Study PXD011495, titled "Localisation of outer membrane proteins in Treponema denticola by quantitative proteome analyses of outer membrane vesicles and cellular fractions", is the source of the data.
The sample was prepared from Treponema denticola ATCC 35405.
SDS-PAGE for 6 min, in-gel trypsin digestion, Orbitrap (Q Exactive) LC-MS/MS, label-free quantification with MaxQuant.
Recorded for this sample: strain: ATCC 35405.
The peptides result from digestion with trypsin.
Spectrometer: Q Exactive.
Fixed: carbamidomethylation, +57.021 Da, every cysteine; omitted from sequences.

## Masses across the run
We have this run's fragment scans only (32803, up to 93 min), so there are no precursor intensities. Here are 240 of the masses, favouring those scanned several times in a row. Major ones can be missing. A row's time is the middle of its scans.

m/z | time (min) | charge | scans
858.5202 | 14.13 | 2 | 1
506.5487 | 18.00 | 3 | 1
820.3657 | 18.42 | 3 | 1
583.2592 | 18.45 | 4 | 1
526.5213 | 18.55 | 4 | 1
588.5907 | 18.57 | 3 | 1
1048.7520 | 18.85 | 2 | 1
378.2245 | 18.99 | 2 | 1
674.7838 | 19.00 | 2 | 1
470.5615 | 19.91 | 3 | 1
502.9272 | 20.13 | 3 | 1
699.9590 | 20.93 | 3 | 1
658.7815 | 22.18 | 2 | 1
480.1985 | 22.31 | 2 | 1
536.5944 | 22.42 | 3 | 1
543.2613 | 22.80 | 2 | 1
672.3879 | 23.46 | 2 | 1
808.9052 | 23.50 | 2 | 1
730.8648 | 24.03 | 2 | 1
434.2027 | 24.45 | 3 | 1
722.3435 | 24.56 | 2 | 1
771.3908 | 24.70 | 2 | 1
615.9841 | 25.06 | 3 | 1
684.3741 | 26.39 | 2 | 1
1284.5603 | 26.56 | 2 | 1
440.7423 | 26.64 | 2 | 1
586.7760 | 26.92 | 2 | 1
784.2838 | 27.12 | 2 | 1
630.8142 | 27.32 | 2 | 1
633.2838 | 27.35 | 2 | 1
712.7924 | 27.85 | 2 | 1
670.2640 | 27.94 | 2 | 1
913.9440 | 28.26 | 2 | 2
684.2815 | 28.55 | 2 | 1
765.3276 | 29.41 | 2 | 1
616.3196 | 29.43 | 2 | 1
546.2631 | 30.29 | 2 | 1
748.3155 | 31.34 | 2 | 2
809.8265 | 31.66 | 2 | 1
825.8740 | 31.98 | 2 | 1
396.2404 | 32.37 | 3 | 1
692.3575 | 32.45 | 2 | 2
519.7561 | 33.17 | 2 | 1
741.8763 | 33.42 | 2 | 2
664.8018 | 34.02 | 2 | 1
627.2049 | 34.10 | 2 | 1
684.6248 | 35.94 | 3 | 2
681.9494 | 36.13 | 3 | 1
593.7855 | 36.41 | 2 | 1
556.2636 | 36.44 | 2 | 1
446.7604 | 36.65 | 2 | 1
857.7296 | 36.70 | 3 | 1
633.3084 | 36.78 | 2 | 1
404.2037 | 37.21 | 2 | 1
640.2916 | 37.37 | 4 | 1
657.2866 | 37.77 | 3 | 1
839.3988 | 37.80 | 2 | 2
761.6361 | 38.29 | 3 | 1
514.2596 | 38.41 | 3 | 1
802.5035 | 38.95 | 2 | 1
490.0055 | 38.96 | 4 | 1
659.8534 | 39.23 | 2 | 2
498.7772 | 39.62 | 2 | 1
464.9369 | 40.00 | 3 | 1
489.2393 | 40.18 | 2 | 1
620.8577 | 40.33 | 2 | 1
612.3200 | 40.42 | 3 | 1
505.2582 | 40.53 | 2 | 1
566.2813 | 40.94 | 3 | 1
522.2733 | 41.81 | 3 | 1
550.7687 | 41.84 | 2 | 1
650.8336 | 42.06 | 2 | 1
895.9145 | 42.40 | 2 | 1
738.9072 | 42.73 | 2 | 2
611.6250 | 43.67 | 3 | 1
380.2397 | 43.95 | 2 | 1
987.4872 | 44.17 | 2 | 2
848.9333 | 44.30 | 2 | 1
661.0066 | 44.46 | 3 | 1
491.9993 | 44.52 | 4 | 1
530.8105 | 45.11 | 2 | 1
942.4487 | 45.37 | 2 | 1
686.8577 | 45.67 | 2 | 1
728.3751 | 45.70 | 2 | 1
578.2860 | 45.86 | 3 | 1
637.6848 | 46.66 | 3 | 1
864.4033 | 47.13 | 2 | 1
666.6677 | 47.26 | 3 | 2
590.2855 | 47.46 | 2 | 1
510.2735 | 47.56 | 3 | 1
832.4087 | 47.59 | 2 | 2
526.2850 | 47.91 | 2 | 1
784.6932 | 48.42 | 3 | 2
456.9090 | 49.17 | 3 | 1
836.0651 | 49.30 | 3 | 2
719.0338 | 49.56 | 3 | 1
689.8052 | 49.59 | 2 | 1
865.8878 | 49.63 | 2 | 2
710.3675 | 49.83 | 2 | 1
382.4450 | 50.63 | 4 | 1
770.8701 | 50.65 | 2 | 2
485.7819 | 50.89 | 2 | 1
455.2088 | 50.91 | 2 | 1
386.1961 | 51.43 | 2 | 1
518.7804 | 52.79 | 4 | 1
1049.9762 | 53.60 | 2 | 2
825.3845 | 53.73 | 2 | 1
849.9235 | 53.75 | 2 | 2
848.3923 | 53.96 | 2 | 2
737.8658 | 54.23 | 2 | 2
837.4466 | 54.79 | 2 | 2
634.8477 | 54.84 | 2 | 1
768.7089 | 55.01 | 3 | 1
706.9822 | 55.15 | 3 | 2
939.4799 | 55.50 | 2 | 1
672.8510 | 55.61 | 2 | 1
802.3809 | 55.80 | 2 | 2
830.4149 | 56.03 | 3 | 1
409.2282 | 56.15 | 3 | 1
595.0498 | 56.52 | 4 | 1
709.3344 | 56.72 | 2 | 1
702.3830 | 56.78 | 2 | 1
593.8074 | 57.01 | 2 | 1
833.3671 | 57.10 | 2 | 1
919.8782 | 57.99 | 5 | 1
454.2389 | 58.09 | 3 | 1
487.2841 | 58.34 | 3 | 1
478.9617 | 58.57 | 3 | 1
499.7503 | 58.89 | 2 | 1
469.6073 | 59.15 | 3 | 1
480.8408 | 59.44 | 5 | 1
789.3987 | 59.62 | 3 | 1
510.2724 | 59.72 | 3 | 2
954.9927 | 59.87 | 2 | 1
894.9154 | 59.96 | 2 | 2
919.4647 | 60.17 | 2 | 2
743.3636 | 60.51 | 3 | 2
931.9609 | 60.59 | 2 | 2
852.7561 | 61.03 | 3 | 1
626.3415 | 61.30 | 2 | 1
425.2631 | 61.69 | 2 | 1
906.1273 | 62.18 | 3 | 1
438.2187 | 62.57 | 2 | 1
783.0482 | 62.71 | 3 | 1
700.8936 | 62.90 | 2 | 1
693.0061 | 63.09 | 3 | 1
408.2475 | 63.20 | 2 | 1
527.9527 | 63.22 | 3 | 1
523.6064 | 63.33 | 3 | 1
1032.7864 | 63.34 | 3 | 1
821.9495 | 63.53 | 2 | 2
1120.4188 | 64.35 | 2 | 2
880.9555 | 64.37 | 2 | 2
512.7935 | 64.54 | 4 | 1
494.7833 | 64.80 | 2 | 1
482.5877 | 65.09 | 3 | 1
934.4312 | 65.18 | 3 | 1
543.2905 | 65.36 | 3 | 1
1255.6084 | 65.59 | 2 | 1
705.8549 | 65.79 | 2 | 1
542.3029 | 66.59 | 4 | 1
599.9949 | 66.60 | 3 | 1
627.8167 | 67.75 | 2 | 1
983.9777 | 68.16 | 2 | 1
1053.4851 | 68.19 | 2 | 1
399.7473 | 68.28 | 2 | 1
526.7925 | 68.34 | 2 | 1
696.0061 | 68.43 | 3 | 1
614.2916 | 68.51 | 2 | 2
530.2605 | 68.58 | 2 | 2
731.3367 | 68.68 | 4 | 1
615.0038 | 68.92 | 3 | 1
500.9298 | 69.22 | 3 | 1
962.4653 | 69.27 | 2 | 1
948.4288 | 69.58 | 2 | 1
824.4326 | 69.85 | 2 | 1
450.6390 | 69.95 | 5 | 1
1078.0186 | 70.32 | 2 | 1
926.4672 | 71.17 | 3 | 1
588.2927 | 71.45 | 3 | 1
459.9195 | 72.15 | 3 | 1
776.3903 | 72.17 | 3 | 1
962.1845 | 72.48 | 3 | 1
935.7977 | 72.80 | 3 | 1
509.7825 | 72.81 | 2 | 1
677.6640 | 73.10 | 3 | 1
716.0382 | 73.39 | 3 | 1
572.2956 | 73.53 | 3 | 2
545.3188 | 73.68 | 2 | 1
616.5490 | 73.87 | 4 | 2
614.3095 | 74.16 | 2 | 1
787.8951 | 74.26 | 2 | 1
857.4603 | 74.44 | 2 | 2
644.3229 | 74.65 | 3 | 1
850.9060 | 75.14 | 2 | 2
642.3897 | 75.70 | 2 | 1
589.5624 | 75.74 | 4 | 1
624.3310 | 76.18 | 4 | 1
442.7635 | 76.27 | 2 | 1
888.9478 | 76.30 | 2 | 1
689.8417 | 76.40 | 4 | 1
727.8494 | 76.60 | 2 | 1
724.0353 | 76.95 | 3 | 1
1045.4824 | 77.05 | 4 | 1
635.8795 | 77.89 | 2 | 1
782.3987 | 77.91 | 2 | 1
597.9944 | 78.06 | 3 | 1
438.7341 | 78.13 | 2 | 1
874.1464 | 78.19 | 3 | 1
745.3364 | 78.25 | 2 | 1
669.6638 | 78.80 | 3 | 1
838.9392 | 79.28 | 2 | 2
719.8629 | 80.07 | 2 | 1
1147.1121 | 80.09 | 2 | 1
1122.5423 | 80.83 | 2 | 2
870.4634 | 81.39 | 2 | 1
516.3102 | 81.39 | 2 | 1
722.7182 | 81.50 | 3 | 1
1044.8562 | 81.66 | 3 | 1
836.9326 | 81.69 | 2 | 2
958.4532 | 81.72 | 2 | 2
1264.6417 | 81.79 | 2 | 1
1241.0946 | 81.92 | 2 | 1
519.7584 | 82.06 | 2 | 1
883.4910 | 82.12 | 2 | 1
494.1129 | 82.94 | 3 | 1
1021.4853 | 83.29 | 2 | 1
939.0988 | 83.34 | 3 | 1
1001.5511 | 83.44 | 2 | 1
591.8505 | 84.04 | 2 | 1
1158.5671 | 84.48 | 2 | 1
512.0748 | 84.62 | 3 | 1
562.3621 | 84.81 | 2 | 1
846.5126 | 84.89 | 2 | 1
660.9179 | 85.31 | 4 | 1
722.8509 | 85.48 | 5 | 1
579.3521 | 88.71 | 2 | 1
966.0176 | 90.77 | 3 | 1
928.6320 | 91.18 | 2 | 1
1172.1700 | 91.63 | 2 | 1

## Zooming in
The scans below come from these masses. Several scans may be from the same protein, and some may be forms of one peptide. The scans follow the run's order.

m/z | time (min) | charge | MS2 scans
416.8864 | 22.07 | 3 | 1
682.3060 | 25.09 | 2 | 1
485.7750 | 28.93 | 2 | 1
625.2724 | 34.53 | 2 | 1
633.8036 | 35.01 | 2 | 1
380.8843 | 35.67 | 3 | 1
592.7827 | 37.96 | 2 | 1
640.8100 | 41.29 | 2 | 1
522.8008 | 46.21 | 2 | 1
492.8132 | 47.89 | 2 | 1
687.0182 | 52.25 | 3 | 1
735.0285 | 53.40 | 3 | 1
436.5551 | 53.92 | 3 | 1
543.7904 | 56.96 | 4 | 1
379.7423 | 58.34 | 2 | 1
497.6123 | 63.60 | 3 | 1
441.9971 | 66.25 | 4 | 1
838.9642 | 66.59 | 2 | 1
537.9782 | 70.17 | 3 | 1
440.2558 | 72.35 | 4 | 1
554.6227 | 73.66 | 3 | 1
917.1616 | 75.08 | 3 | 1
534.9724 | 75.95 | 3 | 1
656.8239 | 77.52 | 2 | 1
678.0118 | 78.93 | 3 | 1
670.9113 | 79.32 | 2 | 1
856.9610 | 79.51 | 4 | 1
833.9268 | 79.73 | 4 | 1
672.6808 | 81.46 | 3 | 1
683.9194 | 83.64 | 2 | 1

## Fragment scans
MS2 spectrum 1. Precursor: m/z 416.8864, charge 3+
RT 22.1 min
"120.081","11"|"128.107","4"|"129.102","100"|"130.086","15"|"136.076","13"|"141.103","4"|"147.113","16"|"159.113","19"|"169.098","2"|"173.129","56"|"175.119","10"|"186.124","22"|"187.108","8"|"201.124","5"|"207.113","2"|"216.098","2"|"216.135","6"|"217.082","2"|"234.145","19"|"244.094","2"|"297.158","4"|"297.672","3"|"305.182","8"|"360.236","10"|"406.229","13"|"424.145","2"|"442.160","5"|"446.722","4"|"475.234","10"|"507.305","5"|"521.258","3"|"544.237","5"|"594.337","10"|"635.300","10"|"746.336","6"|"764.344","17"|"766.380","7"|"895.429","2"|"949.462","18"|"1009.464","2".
Matched peaks: 147.11 is y1, 234.15 is y2, 305.18 is y3, 406.23 is y4, 521.26 is y5, 635.30 is y6, 764.34 is y7, 446.72 is y8++, 949.46 is y9, 475.23 is y9++, 187.11 is b2, 129.10 is y1-H2O, 130.09 is y1-NH3, 216.14 is y2-H2O, 746.34 is y7-H2O, 169.10 is b2-H2O, 159.11 is a2
Match: VSIGKENDTASK 99%

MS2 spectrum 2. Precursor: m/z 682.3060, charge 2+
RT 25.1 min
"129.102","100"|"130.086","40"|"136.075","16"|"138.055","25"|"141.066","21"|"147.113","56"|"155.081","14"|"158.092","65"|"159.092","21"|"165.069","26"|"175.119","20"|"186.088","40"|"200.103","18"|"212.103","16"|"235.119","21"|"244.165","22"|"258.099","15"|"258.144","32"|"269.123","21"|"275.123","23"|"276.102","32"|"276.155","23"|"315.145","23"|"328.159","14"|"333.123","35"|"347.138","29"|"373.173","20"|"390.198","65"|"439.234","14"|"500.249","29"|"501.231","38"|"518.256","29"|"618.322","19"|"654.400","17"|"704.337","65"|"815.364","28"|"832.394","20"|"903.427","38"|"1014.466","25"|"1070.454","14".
Matched peaks: 147.11 is y1, 276.16 is y2, 390.20 is y3, 518.26 is y4, 704.34 is y5, 832.39 is y6, 903.43 is y7, 186.09 is b2, 333.12 is b3, 129.10 is y1-H2O, 130.09 is y1-NH3, 258.14 is y2-H2O, 373.17 is y3-NH3, 500.25 is y4-H2O, 501.23 is y4-NH3, 815.36 is y6-NH3, 1014.47 is y8-NH3, 269.12 is b3-CH4SO, 1070.45 is b9-H2O, 158.09 is a2, 200.10 is internal QA, 276.10 is internal M[+15.9949]Q, 315.15 is internal QW, 328.16 is internal QAQ, 347.14 is internal AM[+15.9949]Q, 159.09 is Imm-W
Match: NAM[+15.9949]QAQWQNEK 99%

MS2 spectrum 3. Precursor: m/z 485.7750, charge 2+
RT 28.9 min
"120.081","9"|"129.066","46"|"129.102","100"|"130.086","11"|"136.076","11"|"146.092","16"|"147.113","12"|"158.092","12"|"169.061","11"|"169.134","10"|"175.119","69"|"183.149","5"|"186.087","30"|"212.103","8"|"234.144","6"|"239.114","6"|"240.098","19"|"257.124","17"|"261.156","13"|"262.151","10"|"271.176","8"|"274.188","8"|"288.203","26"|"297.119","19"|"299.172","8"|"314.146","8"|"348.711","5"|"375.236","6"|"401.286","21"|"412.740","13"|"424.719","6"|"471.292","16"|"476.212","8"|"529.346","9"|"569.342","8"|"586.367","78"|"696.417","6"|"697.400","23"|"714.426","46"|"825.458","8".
Matched peaks: 175.12 is y1, 288.20 is y2, 401.29 is y3, 529.35 is y4, 586.37 is y5, 714.43 is y6, 129.07 is b2, 257.12 is b3, 158.09 is y1-NH3, 271.18 is y2-NH3, 569.34 is y5-NH3, 697.40 is y6-NH3, 825.46 is y7-NH3, 239.11 is b3-H2O, 240.10 is b3-NH3, 186.09 is internal GQ, 299.17 is internal GQL, 314.15 is internal GQQ
Match: AGQQGQLLR 99%

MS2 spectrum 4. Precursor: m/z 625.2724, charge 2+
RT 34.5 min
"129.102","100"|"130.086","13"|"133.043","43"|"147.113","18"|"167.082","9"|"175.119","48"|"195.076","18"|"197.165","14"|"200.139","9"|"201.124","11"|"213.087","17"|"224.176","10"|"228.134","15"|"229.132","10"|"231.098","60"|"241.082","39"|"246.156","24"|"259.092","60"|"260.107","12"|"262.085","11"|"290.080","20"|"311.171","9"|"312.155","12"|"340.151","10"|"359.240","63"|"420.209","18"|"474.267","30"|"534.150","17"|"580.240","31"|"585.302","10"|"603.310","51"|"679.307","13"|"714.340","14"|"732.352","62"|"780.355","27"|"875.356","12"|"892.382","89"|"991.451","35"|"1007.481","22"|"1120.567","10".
Matched peaks: 175.12 is y1, 246.16 is y2, 359.24 is y3, 474.27 is y4, 603.31 is y5, 732.35 is y6, 892.38 is y7, 991.45 is y8, 259.09 is b2, 229.13 is y2-NH3, 585.30 is y5-H2O, 714.34 is y6-H2O, 875.36 is y7-NH3, 241.08 is b2-H2O, 340.15 is b3-H2O, 231.10 is a2, 260.11 is internal VC, 262.09 is internal CE-CO, 290.08 is internal CE, 534.15 is internal CEED, 133.04 is Imm-C(cam)
Match: EEVCEEDIAR 99%
Probable second peptide in the scan: KLNITVCSGEK, charge 2, m/z 624.83; its peaks: 147.11 is y1, 420.21 is y4, 580.24 is y5, 679.31 is y6, 780.36 is y7, 1007.48 is y9, 1120.57 is y10

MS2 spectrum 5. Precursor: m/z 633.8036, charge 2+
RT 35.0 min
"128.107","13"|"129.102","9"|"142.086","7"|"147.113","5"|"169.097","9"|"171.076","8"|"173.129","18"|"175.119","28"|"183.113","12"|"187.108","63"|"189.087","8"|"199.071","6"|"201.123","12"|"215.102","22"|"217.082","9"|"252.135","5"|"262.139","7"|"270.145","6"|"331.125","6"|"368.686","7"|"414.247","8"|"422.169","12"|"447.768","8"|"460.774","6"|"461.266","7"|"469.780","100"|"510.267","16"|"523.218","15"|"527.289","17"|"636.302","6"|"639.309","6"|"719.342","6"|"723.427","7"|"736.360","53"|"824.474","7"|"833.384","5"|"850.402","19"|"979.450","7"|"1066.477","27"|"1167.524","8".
Matched peaks: 175.12 is y1, 510.27 is y4, 639.31 is y5, 736.36 is y6, 368.69 is y6++, 850.40 is y7, 979.45 is y8, 1066.48 is y9, 1167.52 is y10, 201.12 is b2, 719.34 is y6-NH3, 833.38 is y7-NH3, 183.11 is b2-H2O, 270.15 is b3-H2O, 173.13 is a2, 331.13 is internal SEN
Match: VTSENPESTFR 99%

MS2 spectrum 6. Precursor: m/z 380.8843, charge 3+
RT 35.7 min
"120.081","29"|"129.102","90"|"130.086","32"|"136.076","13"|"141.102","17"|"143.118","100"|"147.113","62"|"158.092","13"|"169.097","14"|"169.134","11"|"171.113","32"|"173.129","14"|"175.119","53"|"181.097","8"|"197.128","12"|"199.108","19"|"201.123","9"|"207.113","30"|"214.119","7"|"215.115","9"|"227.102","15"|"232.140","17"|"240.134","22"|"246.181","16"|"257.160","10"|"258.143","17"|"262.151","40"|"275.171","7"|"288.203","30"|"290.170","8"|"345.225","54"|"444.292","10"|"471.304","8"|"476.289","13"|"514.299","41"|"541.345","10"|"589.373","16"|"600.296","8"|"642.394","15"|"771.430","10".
Matched peaks: 175.12 is y1, 232.14 is y2, 345.23 is y3, 444.29 is y4, 541.35 is y5, 600.30 is b5, 158.09 is y1-NH3, 215.12 is y2-NH3
Match: NEKIDPVIGR 99%

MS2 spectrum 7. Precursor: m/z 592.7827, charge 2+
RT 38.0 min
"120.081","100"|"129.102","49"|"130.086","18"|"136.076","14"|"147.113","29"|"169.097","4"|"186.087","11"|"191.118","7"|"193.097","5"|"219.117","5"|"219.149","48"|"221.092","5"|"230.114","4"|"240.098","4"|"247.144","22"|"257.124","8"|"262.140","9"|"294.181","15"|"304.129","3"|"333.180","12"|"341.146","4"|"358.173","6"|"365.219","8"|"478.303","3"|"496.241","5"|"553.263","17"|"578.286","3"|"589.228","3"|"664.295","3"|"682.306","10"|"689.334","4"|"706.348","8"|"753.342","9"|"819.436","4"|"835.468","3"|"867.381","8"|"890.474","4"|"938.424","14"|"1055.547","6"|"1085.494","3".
Matched peaks: 147.11 is y1, 262.14 is y2, 333.18 is y3, 496.24 is y4, 553.26 is y5, 682.31 is y6, 753.34 is y7, 867.38 is y8, 938.42 is y9, 1085.49 is y10, 247.14 is b2, 689.33 is b7, 129.10 is y1-H2O, 130.09 is y1-NH3, 664.30 is y6-H2O, 219.15 is a2, 186.09 is internal AN, 193.10 is internal GY-CO, 221.09 is internal GY, 257.12 is internal ANA, 120.08 is Imm-F, 136.08 is Imm-Y
Match: VFANAEGYADK 99%
Probable second peptide in the scan: KGYTQQLAFK, charge 2, m/z 592.33; its peaks: 294.18 is y2, 365.22 is y3, 478.30 is y4, 706.35 is b6, 819.44 is b7, 835.47 is y7, 890.47 is b8, 1055.55 is y9

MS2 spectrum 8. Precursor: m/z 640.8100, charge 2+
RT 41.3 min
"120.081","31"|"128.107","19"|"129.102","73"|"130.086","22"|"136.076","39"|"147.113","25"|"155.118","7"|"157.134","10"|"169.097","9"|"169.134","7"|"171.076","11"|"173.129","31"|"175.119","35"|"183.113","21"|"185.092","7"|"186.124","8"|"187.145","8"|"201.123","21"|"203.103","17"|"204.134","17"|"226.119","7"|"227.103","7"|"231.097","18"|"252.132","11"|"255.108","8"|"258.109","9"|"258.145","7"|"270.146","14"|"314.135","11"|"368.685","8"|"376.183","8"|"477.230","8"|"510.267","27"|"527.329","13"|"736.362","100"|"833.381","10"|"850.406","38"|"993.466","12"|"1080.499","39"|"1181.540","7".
Against scan 5, the neutral mass is about 14.01 Da heavier. Shared peaks include scan 5's b2, y1, y4, y6, y6++ and y7. Moved by the same mass: scan 5's y8 to 993.47, y9 to 1080.50, y10 to 1181.54.
Matched peaks: 175.12 is y1, 510.27 is y4, 736.36 is y6, 368.69 is y6++, 850.41 is y7, 993.47 is y8, 1080.50 is y9, 1181.54 is y10, 201.12 is b2, 833.38 is y7-NH3, 183.11 is b2-H2O, 270.15 is b3-H2O, 173.13 is a2, 203.10 is internal SE[+14.0157]-CO, 227.10 is internal PE, 231.10 is internal SE[+14.0157], 258.11 is internal E[+14.0157]N, 314.14 is internal PES, 120.08 is Imm-F
Match: VTSE[+14.0157]NPESTFR 90%

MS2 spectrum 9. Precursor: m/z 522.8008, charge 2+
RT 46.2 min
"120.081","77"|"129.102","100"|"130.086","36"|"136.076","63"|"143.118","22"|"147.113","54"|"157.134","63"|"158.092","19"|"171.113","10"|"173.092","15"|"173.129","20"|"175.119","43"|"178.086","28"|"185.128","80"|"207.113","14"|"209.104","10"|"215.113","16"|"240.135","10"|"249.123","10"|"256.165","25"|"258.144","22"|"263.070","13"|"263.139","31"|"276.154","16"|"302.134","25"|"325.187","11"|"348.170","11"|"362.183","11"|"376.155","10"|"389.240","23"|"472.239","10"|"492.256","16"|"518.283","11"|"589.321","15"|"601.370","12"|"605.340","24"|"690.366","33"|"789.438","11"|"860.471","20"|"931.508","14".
Matched peaks: 147.11 is y1, 276.15 is y2, 389.24 is y3, 518.28 is y4, 589.32 is y5, 690.37 is y6, 789.44 is y7, 860.47 is y8, 931.51 is y9, 185.13 is b2, 256.17 is b3, 129.10 is y1-H2O, 130.09 is y1-NH3, 258.14 is y2-H2O, 157.13 is a2, 143.12 is internal AV-CO, 171.11 is internal AV, 173.09 is internal TA, 302.13 is internal TAE
Match: IAAVTAELEK 99%

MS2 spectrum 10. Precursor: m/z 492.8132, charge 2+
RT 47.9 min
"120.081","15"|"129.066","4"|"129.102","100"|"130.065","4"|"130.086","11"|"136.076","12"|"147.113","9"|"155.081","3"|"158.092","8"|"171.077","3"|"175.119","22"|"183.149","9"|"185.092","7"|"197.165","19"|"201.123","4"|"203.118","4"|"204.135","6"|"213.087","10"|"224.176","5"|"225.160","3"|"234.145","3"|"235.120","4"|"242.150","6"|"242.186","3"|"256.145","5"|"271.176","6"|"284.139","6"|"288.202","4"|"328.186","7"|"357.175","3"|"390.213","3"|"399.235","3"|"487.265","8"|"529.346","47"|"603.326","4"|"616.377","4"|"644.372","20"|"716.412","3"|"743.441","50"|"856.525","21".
Matched peaks: 175.12 is y1, 288.20 is y2, 529.35 is y4, 644.37 is y5, 743.44 is y6, 856.53 is y7, 242.19 is b2, 158.09 is y1-NH3, 271.18 is y2-NH3, 399.24 is y3-NH3, 224.18 is b2-H2O, 225.16 is b2-NH3, 242.15 is internal IQ, 328.19 is internal IVD, 357.18 is internal DIQ
Match: KIVDIQLR 99%

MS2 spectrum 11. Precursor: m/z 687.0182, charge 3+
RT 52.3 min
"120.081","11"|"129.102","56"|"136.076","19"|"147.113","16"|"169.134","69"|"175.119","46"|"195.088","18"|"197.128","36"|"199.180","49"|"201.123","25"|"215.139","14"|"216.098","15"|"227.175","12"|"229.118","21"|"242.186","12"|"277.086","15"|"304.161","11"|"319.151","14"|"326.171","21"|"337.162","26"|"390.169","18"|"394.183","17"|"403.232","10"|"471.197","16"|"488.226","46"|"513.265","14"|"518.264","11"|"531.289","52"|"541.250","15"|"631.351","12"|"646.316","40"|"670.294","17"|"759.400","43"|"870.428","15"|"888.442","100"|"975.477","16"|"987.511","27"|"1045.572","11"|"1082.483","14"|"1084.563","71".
Matched peaks: 175.12 is y1, 304.16 is y2, 403.23 is y3, 531.29 is y4, 646.32 is y5, 759.40 is y6, 888.44 is y7, 987.51 is y8, 1084.56 is y9, 242.19 is b2, 518.26 is b4, 631.35 is b5, 975.48 is b8, 870.43 is y7-H2O, 169.13 is internal PV-CO, 197.13 is internal PV, 201.12 is internal VE-CO, 216.10 is internal SQ, 229.12 is internal VE, 277.09 is internal M[+15.9949]E, 326.17 is internal PVE, 390.17 is internal M[+15.9949]EI
Match: LKM[+15.9949]EIESQPVELDQVER 99%

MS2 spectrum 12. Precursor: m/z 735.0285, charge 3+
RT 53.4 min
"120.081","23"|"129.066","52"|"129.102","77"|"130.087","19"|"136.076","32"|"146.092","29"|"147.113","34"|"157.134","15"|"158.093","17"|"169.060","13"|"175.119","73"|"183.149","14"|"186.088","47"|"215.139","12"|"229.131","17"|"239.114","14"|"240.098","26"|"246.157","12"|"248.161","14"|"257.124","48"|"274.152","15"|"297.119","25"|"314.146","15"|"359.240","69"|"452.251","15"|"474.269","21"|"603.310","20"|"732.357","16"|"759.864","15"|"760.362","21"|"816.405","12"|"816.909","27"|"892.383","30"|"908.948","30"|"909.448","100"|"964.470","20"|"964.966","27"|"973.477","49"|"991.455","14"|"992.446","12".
Matched peaks: 175.12 is y1, 246.16 is y2, 359.24 is y3, 474.27 is y4, 603.31 is y5, 732.36 is y6, 892.38 is y7, 991.46 is y8, 759.86 is y12++, 816.41 is y13++, 908.95 is y15++, 129.07 is b2, 257.12 is b3, 158.09 is y1-NH3, 964.47 is y16-NH3++, 239.11 is b3-H2O, 240.10 is b3-NH3, 229.13 is a3, 186.09 is internal GQ, 314.15 is internal GQQ, 760.36 is y12++ isotope, 816.91 is y13++ isotope, 909.45 is y15++ isotope, 964.97 is y16-NH3++ isotope
Match: AGQQGQLLREEVCEEDIAR selected as M+2 95%

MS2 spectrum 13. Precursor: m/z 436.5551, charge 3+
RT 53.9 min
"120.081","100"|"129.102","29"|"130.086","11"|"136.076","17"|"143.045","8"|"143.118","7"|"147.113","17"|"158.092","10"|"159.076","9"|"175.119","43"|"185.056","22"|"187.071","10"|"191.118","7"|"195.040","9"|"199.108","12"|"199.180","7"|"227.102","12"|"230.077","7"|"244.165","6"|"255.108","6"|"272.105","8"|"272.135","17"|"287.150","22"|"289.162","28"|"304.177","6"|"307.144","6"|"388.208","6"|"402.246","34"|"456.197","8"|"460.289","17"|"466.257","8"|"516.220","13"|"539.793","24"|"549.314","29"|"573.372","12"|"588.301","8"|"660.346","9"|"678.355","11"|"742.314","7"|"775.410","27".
Matched peaks: 175.12 is y1, 289.16 is y2, 402.25 is y3, 549.31 is y4, 678.36 is y5, 775.41 is y6, 388.21 is y6++, 466.26 is y7++, 539.79 is y8++, 230.08 is b2, 158.09 is y1-NH3, 272.14 is y2-NH3, 660.35 is y5-H2O, 588.30 is y9-NH3++, 516.22 is b4-NH3, 742.31 is b6-NH3, 199.11 is internal PE-CO, 227.10 is internal PE, 304.18 is internal FR, 120.08 is Imm-F
Match: DNFRPEFLNR 99%

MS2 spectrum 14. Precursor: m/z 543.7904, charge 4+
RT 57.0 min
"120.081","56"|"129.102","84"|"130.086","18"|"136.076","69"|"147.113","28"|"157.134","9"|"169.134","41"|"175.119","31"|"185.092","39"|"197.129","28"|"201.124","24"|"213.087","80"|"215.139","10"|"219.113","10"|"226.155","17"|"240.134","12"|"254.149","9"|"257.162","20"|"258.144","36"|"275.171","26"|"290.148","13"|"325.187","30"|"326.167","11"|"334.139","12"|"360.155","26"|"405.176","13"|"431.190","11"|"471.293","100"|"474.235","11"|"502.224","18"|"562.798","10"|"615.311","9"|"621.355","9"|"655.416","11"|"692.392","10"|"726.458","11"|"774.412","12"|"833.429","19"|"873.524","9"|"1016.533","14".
Matched peaks: 147.11 is y1, 774.41 is y6, 1016.53 is y8, 129.10 is y1-H2O, 130.09 is y1-NH3, 257.16 is y4-H2O++
Match: LKMEIESQPVELDQVERK selected as M+1 60%

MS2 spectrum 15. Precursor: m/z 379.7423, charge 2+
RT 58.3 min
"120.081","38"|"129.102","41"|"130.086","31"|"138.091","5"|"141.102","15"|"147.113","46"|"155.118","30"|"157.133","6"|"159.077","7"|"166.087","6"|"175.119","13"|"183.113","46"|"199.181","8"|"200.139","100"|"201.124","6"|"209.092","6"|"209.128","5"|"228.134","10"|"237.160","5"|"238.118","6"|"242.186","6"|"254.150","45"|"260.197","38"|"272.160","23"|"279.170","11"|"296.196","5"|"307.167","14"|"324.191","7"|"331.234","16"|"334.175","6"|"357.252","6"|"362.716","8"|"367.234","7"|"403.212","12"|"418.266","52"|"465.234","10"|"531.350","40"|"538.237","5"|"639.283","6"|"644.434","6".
Matched peaks: 147.11 is y1, 260.20 is y2, 331.23 is y3, 418.27 is y4, 531.35 is y5, 644.43 is y6, 228.13 is b2, 129.10 is y1-H2O, 130.09 is y1-NH3, 242.19 is y2-H2O, 201.12 is y4-NH3++, 324.19 is b3-NH3, 200.14 is a2, 159.08 is internal SA, 254.15 is internal LSA-H2O, 272.16 is internal LSA
Match: NLLSALK 99%

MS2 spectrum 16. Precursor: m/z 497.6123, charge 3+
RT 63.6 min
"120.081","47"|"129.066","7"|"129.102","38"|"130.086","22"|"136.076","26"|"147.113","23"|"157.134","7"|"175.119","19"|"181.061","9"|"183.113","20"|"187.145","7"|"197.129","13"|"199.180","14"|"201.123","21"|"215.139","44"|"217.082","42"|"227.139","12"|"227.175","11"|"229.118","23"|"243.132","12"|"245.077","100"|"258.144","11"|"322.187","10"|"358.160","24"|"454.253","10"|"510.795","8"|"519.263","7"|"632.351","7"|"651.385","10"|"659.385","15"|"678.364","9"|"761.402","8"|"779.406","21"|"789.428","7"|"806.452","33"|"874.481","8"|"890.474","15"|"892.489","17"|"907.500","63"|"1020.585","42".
Matched peaks: 147.11 is y1, 659.39 is y5, 806.45 is y6, 907.50 is y7, 454.25 is y7++, 1020.59 is y8, 510.80 is y8++, 229.12 is b2, 358.16 is b3, 129.10 is y1-H2O, 130.09 is y1-NH3, 258.14 is y2-H2O, 789.43 is y6-NH3, 890.47 is y7-NH3, 201.12 is a2, 187.15 is internal LT-CO, 197.13 is internal LT-H2O, 199.18 is internal IL-CO, 215.14 is internal LT, 217.08 is internal DE-CO, 227.18 is internal IL, 243.13 is internal EI, 245.08 is internal DE, 519.26 is internal TFNR, 120.08 is Imm-F
Match: IDEILTFNRLEK 99%

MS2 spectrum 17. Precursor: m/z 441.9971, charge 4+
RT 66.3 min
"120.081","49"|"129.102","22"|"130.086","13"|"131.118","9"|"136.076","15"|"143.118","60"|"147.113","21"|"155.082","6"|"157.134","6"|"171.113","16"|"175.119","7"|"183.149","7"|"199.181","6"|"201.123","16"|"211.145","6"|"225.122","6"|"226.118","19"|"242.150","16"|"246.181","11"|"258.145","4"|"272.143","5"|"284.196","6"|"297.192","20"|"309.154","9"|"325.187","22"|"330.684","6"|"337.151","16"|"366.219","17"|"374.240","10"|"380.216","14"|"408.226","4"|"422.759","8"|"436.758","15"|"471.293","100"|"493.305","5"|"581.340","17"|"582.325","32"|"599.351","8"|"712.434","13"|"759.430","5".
Matched peaks: 147.11 is y1, 330.68 is b5++, 759.43 is b6, 380.22 is b6++, 436.76 is b7++, 493.31 is b8++, 129.10 is y1-H2O, 130.09 is y1-NH3, 258.15 is y2-H2O, 120.08 is Imm-F, 136.08 is Imm-Y
Match: RRPYSVILFDEIEK 90%

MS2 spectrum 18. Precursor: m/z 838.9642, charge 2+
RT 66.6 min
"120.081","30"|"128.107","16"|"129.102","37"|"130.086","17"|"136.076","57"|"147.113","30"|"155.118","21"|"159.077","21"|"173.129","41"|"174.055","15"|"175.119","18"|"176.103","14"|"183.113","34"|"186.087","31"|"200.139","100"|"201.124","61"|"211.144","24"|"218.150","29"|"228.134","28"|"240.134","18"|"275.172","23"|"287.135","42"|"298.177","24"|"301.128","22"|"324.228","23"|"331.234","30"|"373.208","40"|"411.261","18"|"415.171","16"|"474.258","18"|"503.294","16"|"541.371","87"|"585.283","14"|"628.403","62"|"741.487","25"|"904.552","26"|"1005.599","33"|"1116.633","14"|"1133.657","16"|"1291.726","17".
Matched peaks: 147.11 is y1, 218.15 is y2, 331.23 is y3, 541.37 is y5, 628.40 is y6, 741.49 is y7, 904.55 is y8, 1005.60 is y9, 1133.66 is y10, 1291.73 is y12, 201.12 is b2, 129.10 is y1-H2O, 130.09 is y1-NH3, 200.14 is y2-H2O, 1116.63 is y10-NH3, 183.11 is b2-H2O, 240.13 is b3-H2O, 173.13 is a2, 159.08 is internal TG, 186.09 is internal GQ, 211.14 is internal PL, 287.14 is internal TGQ, 298.18 is internal ISP, 324.23 is internal PLL, 411.26 is internal ISPL, 136.08 is Imm-Y
Match: VTGQSAQTYISPLLAK 99%

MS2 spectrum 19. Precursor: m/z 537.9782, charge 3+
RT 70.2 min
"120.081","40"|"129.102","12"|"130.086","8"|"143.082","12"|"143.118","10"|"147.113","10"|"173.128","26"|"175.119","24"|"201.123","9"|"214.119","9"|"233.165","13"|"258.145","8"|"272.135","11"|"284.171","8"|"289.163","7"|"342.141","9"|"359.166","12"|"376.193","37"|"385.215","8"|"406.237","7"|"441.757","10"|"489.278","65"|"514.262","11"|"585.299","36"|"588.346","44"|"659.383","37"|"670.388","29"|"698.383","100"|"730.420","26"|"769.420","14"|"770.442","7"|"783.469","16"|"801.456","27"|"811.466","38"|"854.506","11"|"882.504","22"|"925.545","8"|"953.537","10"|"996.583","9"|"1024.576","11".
Matched peaks: 175.12 is y1, 289.16 is y2, 376.19 is y3, 489.28 is y4, 588.35 is y5, 659.38 is y6, 730.42 is y7, 801.46 is y8, 385.22 is b3, 514.26 is b4, 585.30 is b5, 698.38 is b6, 811.47 is b7, 406.24 is b7++, 882.50 is b8, 441.76 is b8++, 953.54 is b9, 1024.58 is b10, 272.14 is y2-NH3, 359.17 is y3-NH3, 670.39 is a6, 783.47 is a7, 854.51 is a8, 925.55 is a9, 996.58 is a10, 143.08 is internal AA, 173.13 is internal LS-CO, 201.12 is internal LS, 214.12 is internal AAA
Match: IRDEALIAAAVLSNR 99%

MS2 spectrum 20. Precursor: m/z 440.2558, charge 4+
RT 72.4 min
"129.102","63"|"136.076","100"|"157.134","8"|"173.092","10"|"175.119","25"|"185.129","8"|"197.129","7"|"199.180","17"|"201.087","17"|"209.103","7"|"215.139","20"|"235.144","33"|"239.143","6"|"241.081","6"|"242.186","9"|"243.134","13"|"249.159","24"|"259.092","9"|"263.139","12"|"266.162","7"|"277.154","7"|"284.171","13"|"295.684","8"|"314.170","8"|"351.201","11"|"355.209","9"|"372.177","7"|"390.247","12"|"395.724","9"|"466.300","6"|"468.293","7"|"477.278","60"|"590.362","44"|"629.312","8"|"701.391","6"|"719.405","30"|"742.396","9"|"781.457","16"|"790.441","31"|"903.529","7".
Matched peaks: 175.12 is y1, 390.25 is y3, 477.28 is y4, 239.14 is y4++, 590.36 is y5, 295.68 is y5++, 719.41 is y6, 790.44 is y7, 395.72 is y7++, 903.53 is y8, 701.39 is y6-H2O, 351.20 is y6-H2O++, 355.21 is b6-NH3++, 199.18 is a2, 314.17 is internal ELA, 372.18 is internal LEE
Match: LLKLEEELAELSSKR 99%

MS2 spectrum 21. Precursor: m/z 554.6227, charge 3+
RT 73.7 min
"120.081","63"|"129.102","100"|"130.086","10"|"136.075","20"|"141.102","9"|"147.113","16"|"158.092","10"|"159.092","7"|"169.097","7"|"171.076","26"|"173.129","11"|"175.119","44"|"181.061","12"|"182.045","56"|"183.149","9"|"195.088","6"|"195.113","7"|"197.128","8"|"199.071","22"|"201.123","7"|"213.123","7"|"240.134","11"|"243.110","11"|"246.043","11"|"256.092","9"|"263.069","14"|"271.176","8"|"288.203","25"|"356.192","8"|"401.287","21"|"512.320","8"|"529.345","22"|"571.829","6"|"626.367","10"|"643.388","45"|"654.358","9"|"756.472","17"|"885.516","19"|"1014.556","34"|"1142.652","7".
Matched peaks: 175.12 is y1, 288.20 is y2, 401.29 is y3, 529.35 is y4, 643.39 is y5, 756.47 is y6, 885.52 is y7, 1014.56 is y8, 1142.65 is y9, 571.83 is y9++, 263.07 is b2, 158.09 is y1-NH3, 271.18 is y2-NH3, 512.32 is y4-NH3, 626.37 is y5-NH3, 199.07 is b2-CH4SO, 256.09 is b3-CH4SO, 356.19 is internal INQ
Match: DM[+15.9949]GSIKEEINQILR 99%

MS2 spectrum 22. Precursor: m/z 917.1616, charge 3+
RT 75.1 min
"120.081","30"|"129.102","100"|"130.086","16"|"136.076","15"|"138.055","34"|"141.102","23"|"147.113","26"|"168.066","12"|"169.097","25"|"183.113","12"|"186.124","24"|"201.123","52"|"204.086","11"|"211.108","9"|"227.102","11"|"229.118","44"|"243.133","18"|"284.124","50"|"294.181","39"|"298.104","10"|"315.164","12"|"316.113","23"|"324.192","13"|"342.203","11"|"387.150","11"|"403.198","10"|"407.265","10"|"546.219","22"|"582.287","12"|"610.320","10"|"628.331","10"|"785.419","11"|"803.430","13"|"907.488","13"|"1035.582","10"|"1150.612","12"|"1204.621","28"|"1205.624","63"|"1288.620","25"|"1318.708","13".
Matched peaks: 147.11 is y1, 294.18 is y2, 407.27 is y3, 907.49 is y8, 1035.58 is y9, 1150.61 is y10, 229.12 is b2, 342.20 is b3, 803.43 is b7, 129.10 is y1-H2O, 130.09 is y1-NH3, 211.11 is b2-H2O, 324.19 is b3-H2O, 785.42 is b7-H2O, 201.12 is a2, 284.12 is internal PEG, 315.16 is internal EGK, 120.08 is Imm-F
Match: EVLEGKFPEGSTILVDKGENSLIFK 90%

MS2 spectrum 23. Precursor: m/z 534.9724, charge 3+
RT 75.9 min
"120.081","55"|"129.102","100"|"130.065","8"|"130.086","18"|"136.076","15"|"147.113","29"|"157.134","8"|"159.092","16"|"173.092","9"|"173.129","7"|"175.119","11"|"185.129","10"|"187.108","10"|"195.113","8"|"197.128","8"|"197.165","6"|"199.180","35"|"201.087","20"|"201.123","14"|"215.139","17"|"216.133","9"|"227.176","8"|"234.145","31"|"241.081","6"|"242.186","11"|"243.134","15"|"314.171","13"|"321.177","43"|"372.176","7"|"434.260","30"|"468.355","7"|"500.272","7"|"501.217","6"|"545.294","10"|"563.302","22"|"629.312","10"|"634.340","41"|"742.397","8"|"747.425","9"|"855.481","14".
Matched peaks: 147.11 is y1, 234.15 is y2, 321.18 is y3, 434.26 is y4, 563.30 is y5, 634.34 is y6, 747.43 is y7, 227.18 is b2, 468.36 is b4, 855.48 is b7, 129.10 is y1-H2O, 130.09 is y1-NH3, 216.13 is y2-H2O, 545.29 is y5-H2O, 199.18 is a2, 157.13 is internal LA-CO, 173.09 is internal AE-CO, 173.13 is internal LS-CO, 185.13 is internal LA, 201.09 is internal AE, 201.12 is internal LS, 215.14 is internal LE-CO, 242.19 is internal LK, 243.13 is internal LE, 314.17 is internal ELA, 372.18 is internal LEE, 500.27 is internal KLEE, 501.22 is internal LEEE
Match: LLKLEEELAELSSK selected as M+1 99%

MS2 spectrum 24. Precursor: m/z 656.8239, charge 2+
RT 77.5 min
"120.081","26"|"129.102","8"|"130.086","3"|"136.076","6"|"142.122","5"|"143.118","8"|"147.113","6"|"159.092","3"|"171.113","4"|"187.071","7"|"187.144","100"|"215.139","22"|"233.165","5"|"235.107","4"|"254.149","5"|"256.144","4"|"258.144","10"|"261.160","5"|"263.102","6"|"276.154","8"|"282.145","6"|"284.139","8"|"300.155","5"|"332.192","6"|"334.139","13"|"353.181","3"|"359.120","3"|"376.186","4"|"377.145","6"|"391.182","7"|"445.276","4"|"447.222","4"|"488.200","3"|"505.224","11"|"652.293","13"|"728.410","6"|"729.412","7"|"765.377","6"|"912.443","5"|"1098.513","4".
Matched peaks: 147.11 is y1, 276.15 is y2, 391.18 is y3, 505.22 is y4, 652.29 is y5, 765.38 is y6, 912.44 is y7, 1098.51 is y9, 215.14 is b2, 129.10 is y1-H2O, 130.09 is y1-NH3, 258.14 is y2-H2O, 488.20 is y4-NH3, 187.14 is a2, 233.17 is internal FL-CO, 235.11 is internal DF-CO, 261.16 is internal FL, 263.10 is internal DF, 334.14 is internal ADF, 359.12 is internal NDE, 376.19 is internal DFL, 377.15 is internal FND, 447.22 is internal LADF, 120.08 is Imm-F
Match: TLADFLFNDEK 99%
Probable second peptide in the scan: EGIAVLPWIGQK, charge 2, m/z 655.88; its peaks: 187.07 is b2, 300.16 is b3, 332.19 is y3, 445.28 is y4, 728.41 is y6

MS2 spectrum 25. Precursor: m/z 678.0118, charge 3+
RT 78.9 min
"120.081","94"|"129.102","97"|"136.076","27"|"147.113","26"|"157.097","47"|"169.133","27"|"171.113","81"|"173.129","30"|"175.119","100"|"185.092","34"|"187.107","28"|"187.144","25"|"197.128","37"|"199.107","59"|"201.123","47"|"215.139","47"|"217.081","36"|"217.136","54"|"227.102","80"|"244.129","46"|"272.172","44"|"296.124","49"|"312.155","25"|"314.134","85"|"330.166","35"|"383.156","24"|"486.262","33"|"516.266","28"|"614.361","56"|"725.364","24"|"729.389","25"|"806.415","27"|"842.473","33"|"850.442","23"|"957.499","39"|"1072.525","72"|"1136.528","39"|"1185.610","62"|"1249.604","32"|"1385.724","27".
Matched peaks: 175.12 is y1, 1136.53 is y9, 1249.60 is y10, 725.36 is y12++, 171.11 is b2, 614.36 is y5-CH4SO, 729.39 is y6-CH4SO, 842.47 is y7-CH4SO, 957.50 is y8-CH4SO, 1072.53 is y9-CH4SO, 1185.61 is y10-CH4SO, 1385.72 is y12-CH4SO
Match: IGVSPESLLDDLDKM[+15.9949]LDR 90%

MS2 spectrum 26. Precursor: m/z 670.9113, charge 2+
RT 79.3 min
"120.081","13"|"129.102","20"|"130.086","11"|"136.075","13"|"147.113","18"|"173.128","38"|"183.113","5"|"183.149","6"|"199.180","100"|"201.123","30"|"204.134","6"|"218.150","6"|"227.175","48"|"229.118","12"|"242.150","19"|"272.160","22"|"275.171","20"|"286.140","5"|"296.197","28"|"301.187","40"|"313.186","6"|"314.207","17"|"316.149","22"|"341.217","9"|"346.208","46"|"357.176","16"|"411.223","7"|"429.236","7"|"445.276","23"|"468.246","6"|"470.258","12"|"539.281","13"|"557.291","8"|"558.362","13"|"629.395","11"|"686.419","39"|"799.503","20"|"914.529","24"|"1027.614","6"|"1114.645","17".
Matched peaks: 147.11 is y1, 218.15 is y2, 275.17 is y3, 346.21 is y4, 445.28 is y5, 558.36 is y6, 629.40 is y7, 686.42 is y8, 799.50 is y9, 914.53 is y10, 1027.61 is y11, 1114.65 is y12, 227.18 is b2, 314.21 is b3, 129.10 is y1-H2O, 130.09 is y1-NH3, 201.12 is y2-NH3, 296.20 is b3-H2O, 199.18 is a2, 229.12 is internal LD, 242.15 is internal LGA, 286.14 is internal DLG, 316.15 is internal SLD, 341.22 is internal GALV, 357.18 is internal DLGA, 429.24 is internal LSLD
Match: LLSLDLGALVAGAK 99%

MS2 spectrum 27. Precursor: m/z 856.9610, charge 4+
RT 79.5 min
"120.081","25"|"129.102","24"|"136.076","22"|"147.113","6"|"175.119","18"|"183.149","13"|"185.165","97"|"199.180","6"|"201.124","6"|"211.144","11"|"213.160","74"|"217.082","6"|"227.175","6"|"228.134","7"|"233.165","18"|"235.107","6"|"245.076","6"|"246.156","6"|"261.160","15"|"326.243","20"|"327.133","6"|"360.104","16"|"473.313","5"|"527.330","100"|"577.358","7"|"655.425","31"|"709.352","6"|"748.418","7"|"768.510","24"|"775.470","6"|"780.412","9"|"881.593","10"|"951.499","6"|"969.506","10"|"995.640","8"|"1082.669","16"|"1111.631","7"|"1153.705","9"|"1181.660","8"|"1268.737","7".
Matched peaks: 175.12 is y1, 246.16 is y2, 527.33 is y5, 655.43 is y6, 768.51 is y7, 881.59 is y8, 995.64 is y9, 1082.67 is y10, 1153.71 is y11, 577.36 is y11++, 1268.74 is y12, 780.41 is y15++, 213.16 is b2, 326.24 is b3, 473.31 is b4, 1181.66 is b10, 748.42 is y15-CH4SO++, 185.17 is a2, 199.18 is internal IL-CO, 217.08 is internal SE, 227.18 is internal IL, 228.13 is internal NL, 233.17 is internal LF-CO, 245.08 is internal DE, 261.16 is internal LF, 120.08 is Imm-F
Match: VILFIDELHTLVGAGASEGSM[+15.9949]DASNLLKPALAR 90%

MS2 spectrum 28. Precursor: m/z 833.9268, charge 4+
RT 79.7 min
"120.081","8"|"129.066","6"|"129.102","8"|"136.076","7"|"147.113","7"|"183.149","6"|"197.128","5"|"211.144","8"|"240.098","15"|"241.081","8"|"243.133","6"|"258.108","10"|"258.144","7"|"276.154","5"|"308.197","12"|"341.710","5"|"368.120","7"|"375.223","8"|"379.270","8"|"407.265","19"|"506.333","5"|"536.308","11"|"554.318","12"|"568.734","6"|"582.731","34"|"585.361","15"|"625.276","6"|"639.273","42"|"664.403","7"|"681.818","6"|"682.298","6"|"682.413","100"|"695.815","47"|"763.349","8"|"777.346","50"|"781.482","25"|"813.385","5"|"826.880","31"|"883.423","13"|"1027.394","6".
Matched peaks: 147.11 is y1, 276.15 is y2, 375.22 is y3, 585.36 is y5, 682.41 is y6, 341.71 is y6++, 781.48 is y7, 368.12 is b3, 1027.39 is b9, 582.73 is b10++, 639.27 is b11++, 695.82 is b12++, 777.35 is b13++, 826.88 is b14++, 883.42 is b15++, 129.10 is y1-H2O, 258.14 is y2-H2O, 664.40 is y6-H2O, 183.15 is internal PL-CO, 197.13 is internal VP, 211.14 is internal PL, 240.10 is internal EQ-H2O, 243.13 is internal LE, 258.11 is internal EQ, 308.20 is internal PPL, 407.27 is internal IVPP, 536.31 is internal PPLVE, 136.08 is Imm-Y
Match: DDHSQVESEHLLYVLLEQEDGIVPPLVEK selected as M+2 98%

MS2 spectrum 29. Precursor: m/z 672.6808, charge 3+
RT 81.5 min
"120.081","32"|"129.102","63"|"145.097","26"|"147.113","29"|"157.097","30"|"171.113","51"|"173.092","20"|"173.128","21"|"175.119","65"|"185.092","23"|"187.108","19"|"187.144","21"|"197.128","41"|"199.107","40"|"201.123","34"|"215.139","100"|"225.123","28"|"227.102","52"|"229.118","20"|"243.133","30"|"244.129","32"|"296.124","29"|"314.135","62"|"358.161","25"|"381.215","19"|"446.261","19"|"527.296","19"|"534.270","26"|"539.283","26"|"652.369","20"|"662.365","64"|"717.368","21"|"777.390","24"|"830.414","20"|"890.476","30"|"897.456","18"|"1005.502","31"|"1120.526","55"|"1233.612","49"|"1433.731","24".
Against scan 25, the neutral mass is about 15.99 Da lighter. Shared peaks include that scan's b2 and y1. Moved by the same mass, divided by the ion's charge: that scan's y9 to 1120.53, y10 to 1233.61, y12++ to 717.37.
Matched peaks: 175.12 is y1, 534.27 is y4, 662.37 is y5, 777.39 is y6, 890.48 is y7, 1005.50 is y8, 1120.53 is y9, 1233.61 is y10, 1433.73 is y12, 717.37 is y12++, 830.41 is y14++, 171.11 is b2, 244.13 is internal GVS, 296.12 is internal SPE-H2O, 314.14 is internal SPE
Match: IGVSPESLLDDLDKMLDR 99%

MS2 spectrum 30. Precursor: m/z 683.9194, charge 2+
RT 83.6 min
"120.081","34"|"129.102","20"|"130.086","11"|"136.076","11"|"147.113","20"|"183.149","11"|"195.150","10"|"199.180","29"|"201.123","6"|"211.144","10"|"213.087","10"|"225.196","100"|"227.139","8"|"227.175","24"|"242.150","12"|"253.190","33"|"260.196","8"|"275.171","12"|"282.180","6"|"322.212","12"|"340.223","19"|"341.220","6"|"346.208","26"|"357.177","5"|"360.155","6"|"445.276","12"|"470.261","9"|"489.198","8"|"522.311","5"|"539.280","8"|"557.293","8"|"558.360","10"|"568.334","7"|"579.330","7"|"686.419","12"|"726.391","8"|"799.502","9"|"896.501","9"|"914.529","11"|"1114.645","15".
Against scan 26, this peptide measures about 26.02 Da heavier. Shared peaks include that scan's y3, y4, y5, y6, y8, y9, y10 and y12. Moved by the same mass: scan 26's b2 to 253.19, b3 to 340.22.
Matched peaks: 147.11 is y1, 275.17 is y3, 346.21 is y4, 445.28 is y5, 558.36 is y6, 686.42 is y8, 799.50 is y9, 914.53 is y10, 1114.65 is y12, 253.19 is b2, 340.22 is b3, 568.33 is b5, 129.10 is y1-H2O, 130.09 is y1-NH3, 201.12 is y2-NH3, 322.21 is b3-H2O, 225.20 is a2, 242.15 is internal LGA, 341.22 is internal GALV, 357.18 is internal DLGA
Match: [+26.0157]-LLSLDLGALVAGAK 85%

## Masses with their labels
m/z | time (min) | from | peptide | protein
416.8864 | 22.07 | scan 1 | VSIGKENDTASK | clpB
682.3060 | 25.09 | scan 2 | NAM[+15.9949]QAQWQNEK | clpB
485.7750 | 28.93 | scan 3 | AGQQGQLLR | clpB
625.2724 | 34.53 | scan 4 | EEVCEEDIAR | clpB
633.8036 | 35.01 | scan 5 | VTSENPESTFR | clpB
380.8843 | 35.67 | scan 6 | NEKIDPVIGR | clpB
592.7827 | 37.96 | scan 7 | VFANAEGYADK | clpB
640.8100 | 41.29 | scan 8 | VTSE[+14.0157]NPESTFR | clpB
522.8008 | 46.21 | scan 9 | IAAVTAELEK | clpB
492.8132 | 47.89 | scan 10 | KIVDIQLR | clpB
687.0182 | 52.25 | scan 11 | LKM[+15.9949]EIESQPVELDQVER | clpB
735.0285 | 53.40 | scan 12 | AGQQGQLLREEVCEEDIAR selected as M+2 | clpB
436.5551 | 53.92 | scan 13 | DNFRPEFLNR | clpB
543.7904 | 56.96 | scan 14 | LKMEIESQPVELDQVERK selected as M+1 (uncertain) | clpB, if the peptide is right
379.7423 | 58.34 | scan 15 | NLLSALK | clpB
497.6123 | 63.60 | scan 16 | IDEILTFNRLEK | clpB
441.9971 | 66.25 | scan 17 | RRPYSVILFDEIEK | clpB
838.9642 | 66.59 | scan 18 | VTGQSAQTYISPLLAK | clpB
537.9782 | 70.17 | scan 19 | IRDEALIAAAVLSNR | clpB
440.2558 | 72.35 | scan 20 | LLKLEEELAELSSKR | clpB
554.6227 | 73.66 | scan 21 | DM[+15.9949]GSIKEEINQILR | clpB
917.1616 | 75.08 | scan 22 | EVLEGKFPEGSTILVDKGENSLIFK | clpB
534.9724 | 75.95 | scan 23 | LLKLEEELAELSSK selected as M+1 | clpB
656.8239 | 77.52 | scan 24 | TLADFLFNDEK | clpB
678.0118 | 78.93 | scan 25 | IGVSPESLLDDLDKM[+15.9949]LDR | clpB
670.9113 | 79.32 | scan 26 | LLSLDLGALVAGAK | clpB
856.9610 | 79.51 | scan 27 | VILFIDELHTLVGAGASEGSM[+15.9949]DASNLLKPALAR | clpB
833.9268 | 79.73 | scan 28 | DDHSQVESEHLLYVLLEQEDGIVPPLVEK selected as M+2 | clpB
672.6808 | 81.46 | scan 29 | IGVSPESLLDDLDKMLDR | clpB
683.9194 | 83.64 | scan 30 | [+26.0157]-LLSLDLGALVAGAK | clpB

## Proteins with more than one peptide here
- Scans 1, 2, 3, 4, 5, 6, 7, 8, 9, 10, 11, 12, 13, 15, 16, 17, 18, 19, 20, 21, 22, 23, 24, 25, 26, 27, 28, 29 and 30: 26 peptides of Chaperone protein ClpB (clpB, Q73K92). These scans cover residues 24-70, 74-100, 135-141, 149-159, 174-183, 237-250, 273-305, 365-379, 401-417, 427-438, 441-466, 513-522, 524-542, 621-631, 672-685, 734-769, 774-781 and 833-857 of its 859 residues. Scan 14 may belong here too.